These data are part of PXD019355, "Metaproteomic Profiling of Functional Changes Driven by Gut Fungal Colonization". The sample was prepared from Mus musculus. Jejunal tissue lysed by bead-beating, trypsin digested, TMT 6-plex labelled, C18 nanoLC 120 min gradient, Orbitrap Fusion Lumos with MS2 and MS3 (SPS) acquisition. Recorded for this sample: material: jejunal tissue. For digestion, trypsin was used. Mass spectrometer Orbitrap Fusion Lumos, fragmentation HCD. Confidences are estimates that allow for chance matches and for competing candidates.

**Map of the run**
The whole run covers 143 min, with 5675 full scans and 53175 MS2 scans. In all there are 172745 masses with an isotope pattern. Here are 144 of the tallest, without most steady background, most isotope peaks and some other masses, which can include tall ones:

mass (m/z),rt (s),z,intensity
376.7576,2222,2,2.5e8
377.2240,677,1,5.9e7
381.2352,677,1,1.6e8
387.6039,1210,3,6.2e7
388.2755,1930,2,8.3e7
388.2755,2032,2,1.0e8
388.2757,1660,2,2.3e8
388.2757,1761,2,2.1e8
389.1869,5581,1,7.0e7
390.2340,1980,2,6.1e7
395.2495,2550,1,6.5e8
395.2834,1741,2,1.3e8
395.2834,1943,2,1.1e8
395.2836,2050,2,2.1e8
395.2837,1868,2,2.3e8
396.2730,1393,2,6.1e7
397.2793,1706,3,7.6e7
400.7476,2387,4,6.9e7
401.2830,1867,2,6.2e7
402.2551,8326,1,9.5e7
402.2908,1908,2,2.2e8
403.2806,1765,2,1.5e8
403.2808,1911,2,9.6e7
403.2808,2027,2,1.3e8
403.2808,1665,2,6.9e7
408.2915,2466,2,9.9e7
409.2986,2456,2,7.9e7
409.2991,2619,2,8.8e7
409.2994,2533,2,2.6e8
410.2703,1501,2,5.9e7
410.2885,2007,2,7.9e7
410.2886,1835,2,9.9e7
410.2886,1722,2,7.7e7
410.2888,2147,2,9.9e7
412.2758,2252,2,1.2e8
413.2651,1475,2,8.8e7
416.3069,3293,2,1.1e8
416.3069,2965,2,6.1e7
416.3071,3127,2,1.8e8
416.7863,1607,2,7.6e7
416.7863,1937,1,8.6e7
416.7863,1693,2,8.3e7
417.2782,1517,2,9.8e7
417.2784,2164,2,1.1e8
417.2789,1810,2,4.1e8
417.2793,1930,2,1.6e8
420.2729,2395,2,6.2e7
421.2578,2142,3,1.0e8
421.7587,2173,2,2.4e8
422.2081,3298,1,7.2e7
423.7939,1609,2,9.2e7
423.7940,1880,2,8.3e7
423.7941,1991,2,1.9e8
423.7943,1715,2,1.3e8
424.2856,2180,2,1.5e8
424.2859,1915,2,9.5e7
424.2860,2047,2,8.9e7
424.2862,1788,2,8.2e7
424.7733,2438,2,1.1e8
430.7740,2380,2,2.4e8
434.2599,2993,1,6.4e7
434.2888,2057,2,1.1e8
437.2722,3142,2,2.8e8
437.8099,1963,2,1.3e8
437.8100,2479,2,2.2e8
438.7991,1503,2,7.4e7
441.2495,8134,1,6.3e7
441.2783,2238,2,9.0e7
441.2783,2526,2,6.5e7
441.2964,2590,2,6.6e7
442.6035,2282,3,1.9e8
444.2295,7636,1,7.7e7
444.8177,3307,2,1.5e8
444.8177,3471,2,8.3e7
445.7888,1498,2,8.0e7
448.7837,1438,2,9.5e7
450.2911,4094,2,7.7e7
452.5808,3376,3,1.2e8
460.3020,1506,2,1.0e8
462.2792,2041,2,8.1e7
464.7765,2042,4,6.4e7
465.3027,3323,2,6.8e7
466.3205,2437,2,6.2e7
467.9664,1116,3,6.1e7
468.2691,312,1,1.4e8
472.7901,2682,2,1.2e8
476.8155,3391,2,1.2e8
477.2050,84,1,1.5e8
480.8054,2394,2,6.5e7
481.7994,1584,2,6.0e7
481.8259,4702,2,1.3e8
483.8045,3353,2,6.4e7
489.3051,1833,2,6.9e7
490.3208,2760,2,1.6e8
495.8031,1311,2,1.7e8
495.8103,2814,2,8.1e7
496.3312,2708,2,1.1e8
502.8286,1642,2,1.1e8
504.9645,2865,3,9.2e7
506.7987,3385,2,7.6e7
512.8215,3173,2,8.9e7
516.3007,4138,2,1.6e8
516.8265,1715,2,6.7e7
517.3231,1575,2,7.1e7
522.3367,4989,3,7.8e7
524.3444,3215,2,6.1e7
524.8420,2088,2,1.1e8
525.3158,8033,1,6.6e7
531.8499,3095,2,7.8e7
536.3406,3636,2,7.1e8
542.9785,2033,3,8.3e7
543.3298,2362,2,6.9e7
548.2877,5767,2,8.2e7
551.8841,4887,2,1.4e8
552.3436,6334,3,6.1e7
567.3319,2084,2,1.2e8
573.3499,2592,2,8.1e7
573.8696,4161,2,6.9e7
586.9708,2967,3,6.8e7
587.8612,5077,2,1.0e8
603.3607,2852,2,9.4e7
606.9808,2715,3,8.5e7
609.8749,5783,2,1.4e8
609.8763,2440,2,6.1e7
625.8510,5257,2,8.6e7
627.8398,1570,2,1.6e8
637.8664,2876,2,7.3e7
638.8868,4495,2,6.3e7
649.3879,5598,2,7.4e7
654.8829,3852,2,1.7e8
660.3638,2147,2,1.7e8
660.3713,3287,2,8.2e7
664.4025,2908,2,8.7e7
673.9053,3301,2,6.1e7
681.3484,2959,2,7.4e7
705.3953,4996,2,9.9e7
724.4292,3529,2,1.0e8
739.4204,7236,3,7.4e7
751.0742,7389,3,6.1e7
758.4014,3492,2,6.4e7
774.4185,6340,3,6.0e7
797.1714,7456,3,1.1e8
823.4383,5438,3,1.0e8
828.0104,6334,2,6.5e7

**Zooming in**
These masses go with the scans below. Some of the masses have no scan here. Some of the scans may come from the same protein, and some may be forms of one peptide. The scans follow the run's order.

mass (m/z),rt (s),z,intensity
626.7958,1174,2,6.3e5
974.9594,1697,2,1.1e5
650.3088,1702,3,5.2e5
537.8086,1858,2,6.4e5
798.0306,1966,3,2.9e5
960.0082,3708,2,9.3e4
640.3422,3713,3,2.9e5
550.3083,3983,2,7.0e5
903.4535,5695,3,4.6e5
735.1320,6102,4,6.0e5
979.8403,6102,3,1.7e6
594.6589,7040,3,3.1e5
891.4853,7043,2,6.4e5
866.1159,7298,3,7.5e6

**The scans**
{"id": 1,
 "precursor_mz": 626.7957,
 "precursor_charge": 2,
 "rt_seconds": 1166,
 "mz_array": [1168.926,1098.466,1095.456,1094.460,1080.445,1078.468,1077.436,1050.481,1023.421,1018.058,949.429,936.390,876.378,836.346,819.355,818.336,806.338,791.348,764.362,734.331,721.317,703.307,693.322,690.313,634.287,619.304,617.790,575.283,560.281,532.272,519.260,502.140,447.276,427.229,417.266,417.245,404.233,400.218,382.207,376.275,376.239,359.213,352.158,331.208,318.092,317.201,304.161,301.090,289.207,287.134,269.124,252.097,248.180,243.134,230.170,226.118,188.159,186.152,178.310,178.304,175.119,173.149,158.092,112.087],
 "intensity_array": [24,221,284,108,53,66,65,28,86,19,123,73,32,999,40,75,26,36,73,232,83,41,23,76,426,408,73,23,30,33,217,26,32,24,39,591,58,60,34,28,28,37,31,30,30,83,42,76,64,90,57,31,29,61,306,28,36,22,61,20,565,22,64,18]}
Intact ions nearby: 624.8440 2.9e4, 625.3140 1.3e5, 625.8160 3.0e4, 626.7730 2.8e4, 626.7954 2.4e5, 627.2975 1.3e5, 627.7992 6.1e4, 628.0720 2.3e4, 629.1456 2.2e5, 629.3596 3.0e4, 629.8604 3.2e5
Proposed sequence: [TMT6plex]-SSDDSDLER
Match confidence: high
Close rivals: n/a
Peak labels: 112.087 -> imm R-NH3 | 158.092 -> y1-NH3 | 175.119 -> y1 | 230.170 -> intact tag | 243.134 -> int(LE) | 287.134 -> y2-NH3 | 289.207 -> a1 | 304.161 -> y2 | 317.201 -> b1 | 318.092 -> int(SDD) | 376.239 -> a2 | 400.218 -> y3-NH3 | 404.233 -> b2 | 417.245 -> y3 | 519.260 -> b3 | 532.272 -> y4 | 617.790 -> parent-H2O 2+ | 619.304 -> y5 | 634.287 -> b4 | 693.322 -> a5 | 703.307 -> b5-H2O | 721.317 -> b5 | 734.331 -> y6 | 818.336 -> b6-H2O | 836.346 -> b6 | 936.390 -> y8 | 949.429 -> b7 | 1050.481 -> a8 | 1078.468 -> b8

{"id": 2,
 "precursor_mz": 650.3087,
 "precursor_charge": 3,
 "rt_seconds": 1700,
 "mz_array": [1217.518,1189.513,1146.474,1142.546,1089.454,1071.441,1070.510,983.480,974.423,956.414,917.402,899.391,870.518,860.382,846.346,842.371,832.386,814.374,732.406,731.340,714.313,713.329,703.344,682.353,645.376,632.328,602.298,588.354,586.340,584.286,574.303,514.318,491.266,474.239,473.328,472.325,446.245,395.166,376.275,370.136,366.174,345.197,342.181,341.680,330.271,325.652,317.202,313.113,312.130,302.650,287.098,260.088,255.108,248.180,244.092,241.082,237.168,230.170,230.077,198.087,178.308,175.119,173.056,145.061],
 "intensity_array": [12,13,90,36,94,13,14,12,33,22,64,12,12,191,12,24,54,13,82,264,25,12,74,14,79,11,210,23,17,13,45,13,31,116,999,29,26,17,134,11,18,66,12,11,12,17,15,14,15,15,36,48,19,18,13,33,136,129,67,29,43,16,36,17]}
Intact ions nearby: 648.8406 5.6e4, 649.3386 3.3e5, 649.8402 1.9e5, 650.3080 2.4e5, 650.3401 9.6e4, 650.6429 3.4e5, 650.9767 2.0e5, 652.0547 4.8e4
Proposed sequence: [TMT6plex]-DEQEEGGDGASGDPK[TMT6plex]
Match confidence: high
Close rivals: n/a
Peak labels: 145.061 -> int(SG) | 173.056 -> int(GD) | 230.077 -> int(GGD) | 230.170 -> intact tag | 237.168 -> y2 2+ | 244.092 -> int(EGG) | 260.088 -> int(SGD) | 287.098 -> int(GGDG) | 317.202 -> a1 | 345.197 -> b1 | 376.275 -> y1 | 446.245 -> a2 | 473.328 -> y2 | 474.239 -> b2 | 574.303 -> a3 | 584.286 -> b3-H2O | 588.354 -> y3 | 602.298 -> b3 | 645.376 -> y4 | 703.344 -> a4 | 713.329 -> b4-H2O | 714.313 -> b4-NH3 | 731.340 -> b4 | 732.406 -> y5 | 832.386 -> a5 | 842.371 -> b5-H2O | 860.382 -> b5 | 899.391 -> b6-H2O | 917.402 -> b6 | 956.414 -> b7-H2O | 974.423 -> b7 | 1071.441 -> b8-H2O | 1089.454 -> b8 | 1146.474 -> b9 | 1189.513 -> a10 | 1217.518 -> b10

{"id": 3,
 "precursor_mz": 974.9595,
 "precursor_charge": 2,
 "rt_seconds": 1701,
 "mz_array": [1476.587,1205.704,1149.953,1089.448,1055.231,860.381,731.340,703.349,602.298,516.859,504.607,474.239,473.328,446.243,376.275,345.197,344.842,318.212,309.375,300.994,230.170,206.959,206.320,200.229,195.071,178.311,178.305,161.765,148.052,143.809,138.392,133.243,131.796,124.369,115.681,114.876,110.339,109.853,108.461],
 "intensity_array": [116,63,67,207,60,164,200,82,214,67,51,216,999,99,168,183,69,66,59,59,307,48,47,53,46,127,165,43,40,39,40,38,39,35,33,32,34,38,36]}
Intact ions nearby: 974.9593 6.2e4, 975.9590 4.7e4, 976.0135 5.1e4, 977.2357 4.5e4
The same neutral mass as scan 2, at another charge and at about the same time. The peaks in common include that scan's b1, b2, b3, b4, b5, b8, y1 and y2.
Proposed sequence: [TMT6plex]-DEQEEGGDGASGDPK[TMT6plex]
Match confidence: high
Close rivals: n/a
Peak labels: 230.170 -> intact tag | 345.197 -> b1 | 376.275 -> y1 | 446.243 -> a2 | 473.328 -> y2 | 474.239 -> b2 | 602.298 -> b3 | 703.349 -> a4 | 731.340 -> b4 | 860.381 -> b5 | 1089.448 -> b8 | 1476.587 -> b13

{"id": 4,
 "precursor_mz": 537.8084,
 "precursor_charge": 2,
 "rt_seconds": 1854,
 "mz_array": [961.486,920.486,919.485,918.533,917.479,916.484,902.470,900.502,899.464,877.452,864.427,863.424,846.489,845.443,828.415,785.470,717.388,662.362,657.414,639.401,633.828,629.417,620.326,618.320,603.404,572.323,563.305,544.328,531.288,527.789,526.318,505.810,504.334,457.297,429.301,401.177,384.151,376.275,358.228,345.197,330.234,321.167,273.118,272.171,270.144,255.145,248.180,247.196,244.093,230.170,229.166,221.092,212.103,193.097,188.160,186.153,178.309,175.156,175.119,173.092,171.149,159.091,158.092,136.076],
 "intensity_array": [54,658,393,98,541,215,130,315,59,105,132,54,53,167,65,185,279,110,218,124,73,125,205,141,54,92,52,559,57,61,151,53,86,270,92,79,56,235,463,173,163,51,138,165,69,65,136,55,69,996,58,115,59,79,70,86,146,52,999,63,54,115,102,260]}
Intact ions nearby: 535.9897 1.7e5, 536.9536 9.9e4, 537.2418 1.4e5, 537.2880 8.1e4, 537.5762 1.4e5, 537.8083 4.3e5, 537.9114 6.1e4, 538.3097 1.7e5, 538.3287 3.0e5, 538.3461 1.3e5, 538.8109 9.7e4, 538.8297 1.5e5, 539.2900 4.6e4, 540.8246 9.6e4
Proposed sequence: [TMT6plex]-QVSLQDR
Match confidence: high
Close rivals: n/a
Peak labels: 158.092 -> y1-NH3 | 175.119 -> y1 | 230.170 -> intact tag | 273.118 -> y2-NH3 | 330.234 -> a1 | 358.228 -> b1 | 401.177 -> y3-NH3 | 429.301 -> a2 | 457.297 -> b2 | 526.318 -> b3-H2O | 531.288 -> y4 | 544.328 -> b3 | 618.320 -> y5 | 629.417 -> a4 | 639.401 -> b4-H2O | 657.414 -> b4 | 717.388 -> y6 | 785.470 -> b5 | 900.502 -> b6

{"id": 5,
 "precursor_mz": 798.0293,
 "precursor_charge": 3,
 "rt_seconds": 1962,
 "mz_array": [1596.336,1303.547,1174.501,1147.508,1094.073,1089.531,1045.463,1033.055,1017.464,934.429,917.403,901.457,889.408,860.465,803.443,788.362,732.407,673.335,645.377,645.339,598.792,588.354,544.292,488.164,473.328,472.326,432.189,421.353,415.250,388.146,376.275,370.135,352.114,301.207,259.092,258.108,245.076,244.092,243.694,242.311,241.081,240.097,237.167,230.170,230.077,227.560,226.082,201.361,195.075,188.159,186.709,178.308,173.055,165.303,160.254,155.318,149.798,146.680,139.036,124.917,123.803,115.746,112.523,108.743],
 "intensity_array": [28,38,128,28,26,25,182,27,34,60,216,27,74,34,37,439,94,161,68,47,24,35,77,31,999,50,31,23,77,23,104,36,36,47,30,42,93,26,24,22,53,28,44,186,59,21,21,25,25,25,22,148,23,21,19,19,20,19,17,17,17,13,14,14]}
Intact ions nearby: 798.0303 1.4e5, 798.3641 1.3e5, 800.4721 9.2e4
Relative to scan 3, the neutral mass is about 443.16 Da heavier. The peaks in common include scan 3's y1 and y2. Moved by the same mass: that scan's b1 to 788.362 (b5 here), b2 to 917.403 (b6 here), b3 to 1045.463 (b7 here), b4 to 1174.501 (b8 here), b5 to 1303.547 (b9 here).
Proposed sequence: [TMT6plex]-ANEEDEQEEGGDGASGDPK[TMT6plex]
Match confidence: high
Close rivals: n/a
Peak labels: 173.055 -> int(GD) | 226.082 -> int(NE-H2O) | 230.077 -> int(GGD) | 230.170 -> intact tag | 237.167 -> y2 2+ | 240.097 -> int(EQ-H2O) | 241.081 -> int(EE-H2O) | 244.092 -> int(NE) | 245.076 -> int(ED) | 258.108 -> int(EQ) | 259.092 -> int(EE) | 301.207 -> b1 | 376.275 -> y1 | 415.250 -> b2 | 473.328 -> y2 | 488.164 -> int(NEED) | 544.292 -> b3 | 588.354 -> y3 | 645.339 -> a4 | 645.377 -> y4 | 673.335 -> b4 | 732.407 -> y5 | 788.362 -> b5 | 803.443 -> y6 | 860.465 -> y7 | 889.408 -> a6 | 917.403 -> b6 | 1017.464 -> a7 | 1045.463 -> b7 | 1089.531 -> y10 | 1174.501 -> b8 | 1303.547 -> b9

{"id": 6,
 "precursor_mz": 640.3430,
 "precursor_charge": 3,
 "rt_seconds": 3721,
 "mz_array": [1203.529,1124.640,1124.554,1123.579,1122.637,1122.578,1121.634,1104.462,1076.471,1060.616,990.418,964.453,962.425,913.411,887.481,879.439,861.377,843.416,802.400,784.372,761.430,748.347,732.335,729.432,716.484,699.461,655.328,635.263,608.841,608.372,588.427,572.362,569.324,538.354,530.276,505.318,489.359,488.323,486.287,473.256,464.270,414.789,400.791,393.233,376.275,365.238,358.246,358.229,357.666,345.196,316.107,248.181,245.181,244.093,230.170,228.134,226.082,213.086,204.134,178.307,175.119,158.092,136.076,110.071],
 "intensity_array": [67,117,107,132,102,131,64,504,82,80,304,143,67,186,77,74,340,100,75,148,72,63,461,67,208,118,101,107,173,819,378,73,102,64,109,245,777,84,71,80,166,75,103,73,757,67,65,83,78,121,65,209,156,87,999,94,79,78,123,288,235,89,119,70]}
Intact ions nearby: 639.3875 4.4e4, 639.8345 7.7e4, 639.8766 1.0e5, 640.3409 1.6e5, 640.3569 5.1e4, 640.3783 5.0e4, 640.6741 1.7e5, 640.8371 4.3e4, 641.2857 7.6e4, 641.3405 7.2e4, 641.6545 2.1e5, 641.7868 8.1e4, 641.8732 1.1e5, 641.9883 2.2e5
Proposed sequence: [TMT6plex]-DQGSDEENVQVLK[TMT6plex]
Match confidence: high
Close rivals: n/a
Peak labels: 230.170 -> intact tag | 245.181 -> y2 2+ | 345.196 -> b1 | 376.275 -> y1 | 473.256 -> b2 | 489.359 -> y2 | 530.276 -> b3 | 588.427 -> y3 | 699.461 -> y4-NH3 | 716.484 -> y4 | 732.335 -> b5 | 861.377 -> b6 | 962.425 -> a7 | 990.418 -> b7 | 1076.471 -> a8 | 1104.462 -> b8 | 1203.529 -> b9

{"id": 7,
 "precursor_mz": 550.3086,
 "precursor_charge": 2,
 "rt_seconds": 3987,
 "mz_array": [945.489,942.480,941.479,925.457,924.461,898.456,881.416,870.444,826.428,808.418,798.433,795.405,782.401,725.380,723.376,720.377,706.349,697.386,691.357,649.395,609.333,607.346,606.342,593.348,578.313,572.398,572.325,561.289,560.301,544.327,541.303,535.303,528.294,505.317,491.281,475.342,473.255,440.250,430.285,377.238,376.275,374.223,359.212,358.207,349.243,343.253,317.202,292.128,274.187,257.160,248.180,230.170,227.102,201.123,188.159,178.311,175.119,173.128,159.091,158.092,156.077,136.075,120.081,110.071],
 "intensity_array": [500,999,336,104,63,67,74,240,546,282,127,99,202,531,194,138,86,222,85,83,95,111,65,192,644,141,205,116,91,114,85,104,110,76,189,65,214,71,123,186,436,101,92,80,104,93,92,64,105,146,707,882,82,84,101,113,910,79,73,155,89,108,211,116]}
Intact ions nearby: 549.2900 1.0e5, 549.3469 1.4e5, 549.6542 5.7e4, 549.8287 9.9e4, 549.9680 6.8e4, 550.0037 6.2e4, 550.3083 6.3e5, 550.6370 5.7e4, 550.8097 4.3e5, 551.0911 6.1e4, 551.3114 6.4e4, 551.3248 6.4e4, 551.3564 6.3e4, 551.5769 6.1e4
Proposed sequence: [TMT6plex]-FNSFTVR
Match confidence: high
Close rivals: n/a
Peak labels: 120.081 -> imm F | 158.092 -> y1-NH3 | 175.119 -> y1 | 230.170 -> intact tag | 257.160 -> y2-NH3 | 274.187 -> y2 | 349.243 -> a1 | 358.207 -> y3-NH3 | 377.238 -> b1 | 491.281 -> b2 | 541.303 -> parent-H2O 2+ | 560.301 -> b3-H2O | 561.289 -> b3-NH3 | 578.313 -> b3 | 609.333 -> y5 | 697.386 -> a4 | 706.349 -> y6-NH3 | 723.376 -> y6 | 725.380 -> b4 | 798.433 -> a5 | 808.418 -> b5-H2O | 826.428 -> b5

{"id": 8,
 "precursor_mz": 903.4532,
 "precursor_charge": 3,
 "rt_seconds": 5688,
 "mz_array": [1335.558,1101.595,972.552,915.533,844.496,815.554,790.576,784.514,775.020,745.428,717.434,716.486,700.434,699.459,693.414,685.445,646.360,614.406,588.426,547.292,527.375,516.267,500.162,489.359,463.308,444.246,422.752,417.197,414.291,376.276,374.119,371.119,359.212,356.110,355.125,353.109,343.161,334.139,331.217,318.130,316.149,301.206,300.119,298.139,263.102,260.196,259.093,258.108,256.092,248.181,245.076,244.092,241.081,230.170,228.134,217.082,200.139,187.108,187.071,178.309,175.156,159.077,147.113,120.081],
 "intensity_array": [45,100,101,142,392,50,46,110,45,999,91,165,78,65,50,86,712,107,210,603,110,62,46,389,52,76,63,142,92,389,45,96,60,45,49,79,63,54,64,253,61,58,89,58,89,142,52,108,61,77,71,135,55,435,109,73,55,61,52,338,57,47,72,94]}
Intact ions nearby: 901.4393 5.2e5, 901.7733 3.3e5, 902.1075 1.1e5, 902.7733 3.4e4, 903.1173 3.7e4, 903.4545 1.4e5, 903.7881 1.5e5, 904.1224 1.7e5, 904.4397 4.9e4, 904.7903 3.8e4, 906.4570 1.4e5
Compared with scan 6, this peptide measures about 789.33 Da heavier. The peaks in common include scan 6's y1, y2, y3 and y4.
Proposed sequence: TTDVVVAGEFDQGSDEENVQVLK[TMT6plex]
Match confidence: fairly high
Close rivals: n/a
Peak labels: 120.081 -> imm F | 228.134 -> int(VAG) | 230.170 -> intact tag | 258.108 -> int(AGE) | 298.139 -> int(TDV-H2O) | 300.119 -> b3-H2O | 316.149 -> int(TDV) | 318.130 -> b3 | 334.139 -> int(GEF) | 343.161 -> int(ENV) | 356.110 -> int(DEE-H2O) | 374.119 -> int(DEE) | 376.276 -> y1 | 417.197 -> b4 | 489.359 -> y2 | 516.267 -> b5 | 588.426 -> y3 | 699.459 -> y4-NH3 | 716.486 -> y4 | 815.554 -> y5

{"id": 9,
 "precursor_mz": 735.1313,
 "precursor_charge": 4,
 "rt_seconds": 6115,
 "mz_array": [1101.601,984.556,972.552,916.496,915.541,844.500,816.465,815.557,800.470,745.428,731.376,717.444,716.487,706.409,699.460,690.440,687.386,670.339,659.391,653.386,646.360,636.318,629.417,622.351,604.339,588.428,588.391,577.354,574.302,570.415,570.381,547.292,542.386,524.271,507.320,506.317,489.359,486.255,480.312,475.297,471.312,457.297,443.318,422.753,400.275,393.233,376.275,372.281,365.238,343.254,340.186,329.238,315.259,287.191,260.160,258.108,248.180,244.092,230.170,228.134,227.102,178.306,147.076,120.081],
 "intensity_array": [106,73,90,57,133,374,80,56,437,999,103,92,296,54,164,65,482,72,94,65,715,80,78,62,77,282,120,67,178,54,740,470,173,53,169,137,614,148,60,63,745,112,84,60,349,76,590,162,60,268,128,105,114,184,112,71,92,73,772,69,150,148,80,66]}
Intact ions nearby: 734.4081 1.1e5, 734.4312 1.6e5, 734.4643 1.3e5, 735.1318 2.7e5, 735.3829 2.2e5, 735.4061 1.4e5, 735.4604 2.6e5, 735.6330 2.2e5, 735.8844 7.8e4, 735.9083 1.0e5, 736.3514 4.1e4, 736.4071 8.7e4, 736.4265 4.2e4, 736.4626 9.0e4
Against scan 8, this peptide measures about 229.16 Da heavier. Shared peaks include that scan's y1, y2, y3, y4 and y5. Shifted by that mass: that scan's b3 to 547.292, b4 to 646.360, b5 to 745.428.
Proposed sequence: [TMT6plex]-TTDVVVAGEFDQGSDEENVQVLK[TMT6plex]
Match confidence: high
Close rivals: n/a
Peak labels: 120.081 -> imm F | 228.134 -> int(VAG) | 230.170 -> intact tag | 258.108 -> int(AGE) | 376.275 -> y1 | 489.359 -> y2 | 547.292 -> b3 | 570.415 -> y3-H2O | 588.428 -> y3 | 646.360 -> b4 | 699.460 -> y4-NH3 | 716.487 -> y4 | 745.428 -> b5 | 815.557 -> y5 | 844.500 -> b6 | 915.541 -> b7 | 972.552 -> b8 | 1101.601 -> b9

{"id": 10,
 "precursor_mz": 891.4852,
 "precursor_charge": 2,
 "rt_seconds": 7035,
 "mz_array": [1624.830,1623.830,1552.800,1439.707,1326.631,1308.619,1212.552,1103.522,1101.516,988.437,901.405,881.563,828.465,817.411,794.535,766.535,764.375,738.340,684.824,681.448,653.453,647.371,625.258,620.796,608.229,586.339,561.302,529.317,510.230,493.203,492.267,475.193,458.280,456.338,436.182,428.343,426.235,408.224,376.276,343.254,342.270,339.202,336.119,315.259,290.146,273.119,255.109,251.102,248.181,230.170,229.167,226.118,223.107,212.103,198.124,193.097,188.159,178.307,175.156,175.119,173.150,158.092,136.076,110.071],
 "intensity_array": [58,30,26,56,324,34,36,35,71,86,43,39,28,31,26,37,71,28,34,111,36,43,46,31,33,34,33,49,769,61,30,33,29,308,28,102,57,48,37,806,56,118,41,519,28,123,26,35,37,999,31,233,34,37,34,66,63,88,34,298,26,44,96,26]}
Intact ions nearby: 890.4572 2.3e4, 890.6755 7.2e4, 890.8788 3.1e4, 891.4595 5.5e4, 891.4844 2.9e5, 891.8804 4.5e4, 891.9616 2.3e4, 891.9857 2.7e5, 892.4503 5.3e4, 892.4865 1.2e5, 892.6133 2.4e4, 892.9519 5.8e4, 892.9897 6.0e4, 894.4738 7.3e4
Proposed sequence: [TMT6plex]-LLPQLSYLDGYDR
Match confidence: high
Close rivals: n/a
Peak labels: 136.076 -> imm Y | 158.092 -> y1-NH3 | 175.119 -> y1 | 198.124 -> int(PQ-CO) | 223.107 -> int(SY-CO) | 226.118 -> int(PQ) | 230.170 -> intact tag | 251.102 -> int(SY) | 273.119 -> y2-NH3 | 290.146 -> y2 | 315.259 -> a1 | 336.119 -> int(DGY) | 339.202 -> int(LPQ) | 343.254 -> b1 | 426.235 -> int(PQLS) | 428.343 -> a2 | 436.182 -> y3-NH3 | 456.338 -> b2 | 493.203 -> y4-NH3 | 510.230 -> y4 | 608.229 -> y5-NH3 | 625.258 -> y5 | 653.453 -> a4 | 681.448 -> b4 | 738.340 -> y6 | 766.535 -> a5 | 794.535 -> b5 | 881.563 -> b6 | 901.405 -> y7 | 988.437 -> y8 | 1101.516 -> y9 | 1212.552 -> y10-NH3 | 1308.619 -> y11-H2O | 1326.631 -> y11 | 1439.707 -> y12

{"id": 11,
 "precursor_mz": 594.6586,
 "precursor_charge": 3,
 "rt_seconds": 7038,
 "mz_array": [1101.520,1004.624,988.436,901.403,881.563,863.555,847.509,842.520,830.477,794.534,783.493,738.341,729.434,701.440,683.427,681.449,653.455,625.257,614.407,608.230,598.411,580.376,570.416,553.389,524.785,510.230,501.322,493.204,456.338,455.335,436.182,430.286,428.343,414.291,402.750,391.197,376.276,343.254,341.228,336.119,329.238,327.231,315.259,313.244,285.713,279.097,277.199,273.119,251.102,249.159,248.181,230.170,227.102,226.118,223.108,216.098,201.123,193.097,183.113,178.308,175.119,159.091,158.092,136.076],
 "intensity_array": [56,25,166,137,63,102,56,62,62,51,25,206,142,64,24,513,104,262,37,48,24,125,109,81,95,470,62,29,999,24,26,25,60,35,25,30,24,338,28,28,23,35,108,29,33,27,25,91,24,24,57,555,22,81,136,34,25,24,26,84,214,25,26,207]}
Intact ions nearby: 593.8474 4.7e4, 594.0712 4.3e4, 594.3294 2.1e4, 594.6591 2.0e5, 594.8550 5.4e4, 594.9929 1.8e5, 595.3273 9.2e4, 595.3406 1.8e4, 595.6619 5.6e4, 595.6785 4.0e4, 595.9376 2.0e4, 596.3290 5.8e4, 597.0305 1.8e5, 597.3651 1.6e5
The same neutral mass as scan 10, at another charge and at about the same time. Recurring here: that scan's b6, y1, y4, y5, y6, y7, y8 and y9.
Proposed sequence: [TMT6plex]-LLPQLSYLDGYDR
Match confidence: high
Close rivals: n/a
Peak labels: 136.076 -> imm Y | 158.092 -> y1-NH3 | 175.119 -> y1 | 183.113 -> int(LS-H2O) | 201.123 -> int(LS) | 223.108 -> int(SY-CO) | 226.118 -> int(PQ) | 230.170 -> intact tag | 251.102 -> int(SY) | 273.119 -> y2-NH3 | 279.097 -> int(YD) | 315.259 -> a1 | 336.119 -> int(DGY) | 343.254 -> b1 | 428.343 -> a2 | 436.182 -> y3-NH3 | 456.338 -> b2 | 493.204 -> y4-NH3 | 510.230 -> y4 | 553.389 -> b3 | 608.230 -> y5-NH3 | 625.257 -> y5 | 653.455 -> a4 | 681.449 -> b4 | 738.341 -> y6 | 794.534 -> b5 | 863.555 -> b6-H2O | 881.563 -> b6 | 901.403 -> y7 | 988.436 -> y8 | 1101.520 -> y9

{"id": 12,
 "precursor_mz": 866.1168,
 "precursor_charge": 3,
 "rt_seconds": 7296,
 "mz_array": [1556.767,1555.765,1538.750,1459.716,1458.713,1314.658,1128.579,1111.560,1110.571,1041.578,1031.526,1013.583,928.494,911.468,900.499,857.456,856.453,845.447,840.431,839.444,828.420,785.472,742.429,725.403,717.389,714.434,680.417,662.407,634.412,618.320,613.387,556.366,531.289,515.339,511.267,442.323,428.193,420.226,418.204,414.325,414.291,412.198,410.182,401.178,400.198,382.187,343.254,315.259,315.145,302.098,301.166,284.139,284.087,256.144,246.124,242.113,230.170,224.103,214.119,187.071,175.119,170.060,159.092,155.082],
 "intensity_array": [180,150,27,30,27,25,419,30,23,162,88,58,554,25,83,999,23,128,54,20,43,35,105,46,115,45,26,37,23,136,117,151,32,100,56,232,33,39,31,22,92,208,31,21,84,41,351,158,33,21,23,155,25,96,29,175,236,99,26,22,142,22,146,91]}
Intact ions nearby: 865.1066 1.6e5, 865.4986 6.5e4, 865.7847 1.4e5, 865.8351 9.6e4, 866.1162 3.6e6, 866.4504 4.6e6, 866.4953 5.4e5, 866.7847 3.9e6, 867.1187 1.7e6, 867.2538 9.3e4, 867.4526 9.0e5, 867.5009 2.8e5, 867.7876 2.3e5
Compared with scan 4, this peptide measures about 1521.73 Da heavier. Recurring here: that scan's y1, y4, y5 and y6.
Proposed sequence: [TMT6plex]-IVNGEDAIPGSWPWQVSLQDR
Match confidence: high
Close rivals: n/a
Peak labels: 155.082 -> int(PG) | 159.092 -> imm W | 175.119 -> y1 | 187.071 -> int(GE) | 214.119 -> int(VN) | 224.103 -> int(PGS-H2O) | 230.170 -> intact tag | 242.113 -> int(PGS) | 256.144 -> int(WP-CO) | 284.087 -> int(GED-H2O) | 284.139 -> int(WP) | 302.098 -> int(GED) | 315.145 -> int(WQ) | 315.259 -> a1 | 343.254 -> b1 | 400.198 -> y3-H2O | 401.178 -> y3-NH3 | 412.198 -> int(PWQ) | 414.325 -> a2 | 418.204 -> y3 | 428.193 -> int(PGSW) | 442.323 -> b2 | 511.267 -> int(PWQV) | 531.289 -> y4 | 556.366 -> b3 | 613.387 -> b4 | 618.320 -> y5 | 714.434 -> a5 | 717.389 -> y6 | 725.403 -> b5-NH3 | 742.429 -> b5 | 828.420 -> y7-NH3 | 839.444 -> b6-H2O | 840.431 -> b6-NH3 | 845.447 -> y7 | 857.456 -> b6 | 900.499 -> a7 | 911.468 -> b7-NH3 | 928.494 -> b7 | 1013.583 -> a8 | 1031.526 -> y8 | 1041.578 -> b8 | 1110.571 -> y9-H2O | 1111.560 -> y9-NH3 | 1128.579 -> y9 | 1314.658 -> y10 | 1458.713 -> y12 | 1459.716 -> y12 isotope | 1538.750 -> y13-NH3 | 1555.765 -> y13 | 1556.767 -> y13 isotope

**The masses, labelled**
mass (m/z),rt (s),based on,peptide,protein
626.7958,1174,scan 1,[TMT6plex]-SSDDSDLER,Vasp
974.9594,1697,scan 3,[TMT6plex]-DEQEEGGDGASGDPK[TMT6plex],Pdap1
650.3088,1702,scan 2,[TMT6plex]-DEQEEGGDGASGDPK[TMT6plex],Pdap1
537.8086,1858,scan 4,[TMT6plex]-QVSLQDR,Ctrb1
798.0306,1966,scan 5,[TMT6plex]-ANEEDEQEEGGDGASGDPK[TMT6plex],Pdap1
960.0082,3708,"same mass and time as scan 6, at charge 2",[TMT6plex]-DQGSDEENVQVLK[TMT6plex],Ctrb1
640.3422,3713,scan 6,[TMT6plex]-DQGSDEENVQVLK[TMT6plex],Ctrb1
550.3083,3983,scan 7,[TMT6plex]-FNSFTVR,Ctrb1
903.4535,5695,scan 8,TTDVVVAGEFDQGSDEENVQVLK[TMT6plex],Ctrb1
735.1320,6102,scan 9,[TMT6plex]-TTDVVVAGEFDQGSDEENVQVLK[TMT6plex],Ctrb1
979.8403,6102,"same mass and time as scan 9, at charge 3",[TMT6plex]-TTDVVVAGEFDQGSDEENVQVLK[TMT6plex],Ctrb1
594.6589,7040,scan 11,[TMT6plex]-LLPQLSYLDGYDR,Anp32b
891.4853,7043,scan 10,[TMT6plex]-LLPQLSYLDGYDR,Anp32b
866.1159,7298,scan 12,[TMT6plex]-IVNGEDAIPGSWPWQVSLQDR,Ctrb1

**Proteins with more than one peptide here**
- Scans 2, 3 and 5: 2 peptides of 28 kDa heat- and acid-stable phosphoprotein (Pdap1, Q3UHX2). These scans cover residues 34-52 of its 181 residues.
- Scans 4, 6, 7, 8, 9 and 12: 5 peptides of Chymotrypsinogen B (Ctrb1, Q9CR35). These scans cover residues 34-54, 80-102 and 112-118 of its 263 residues.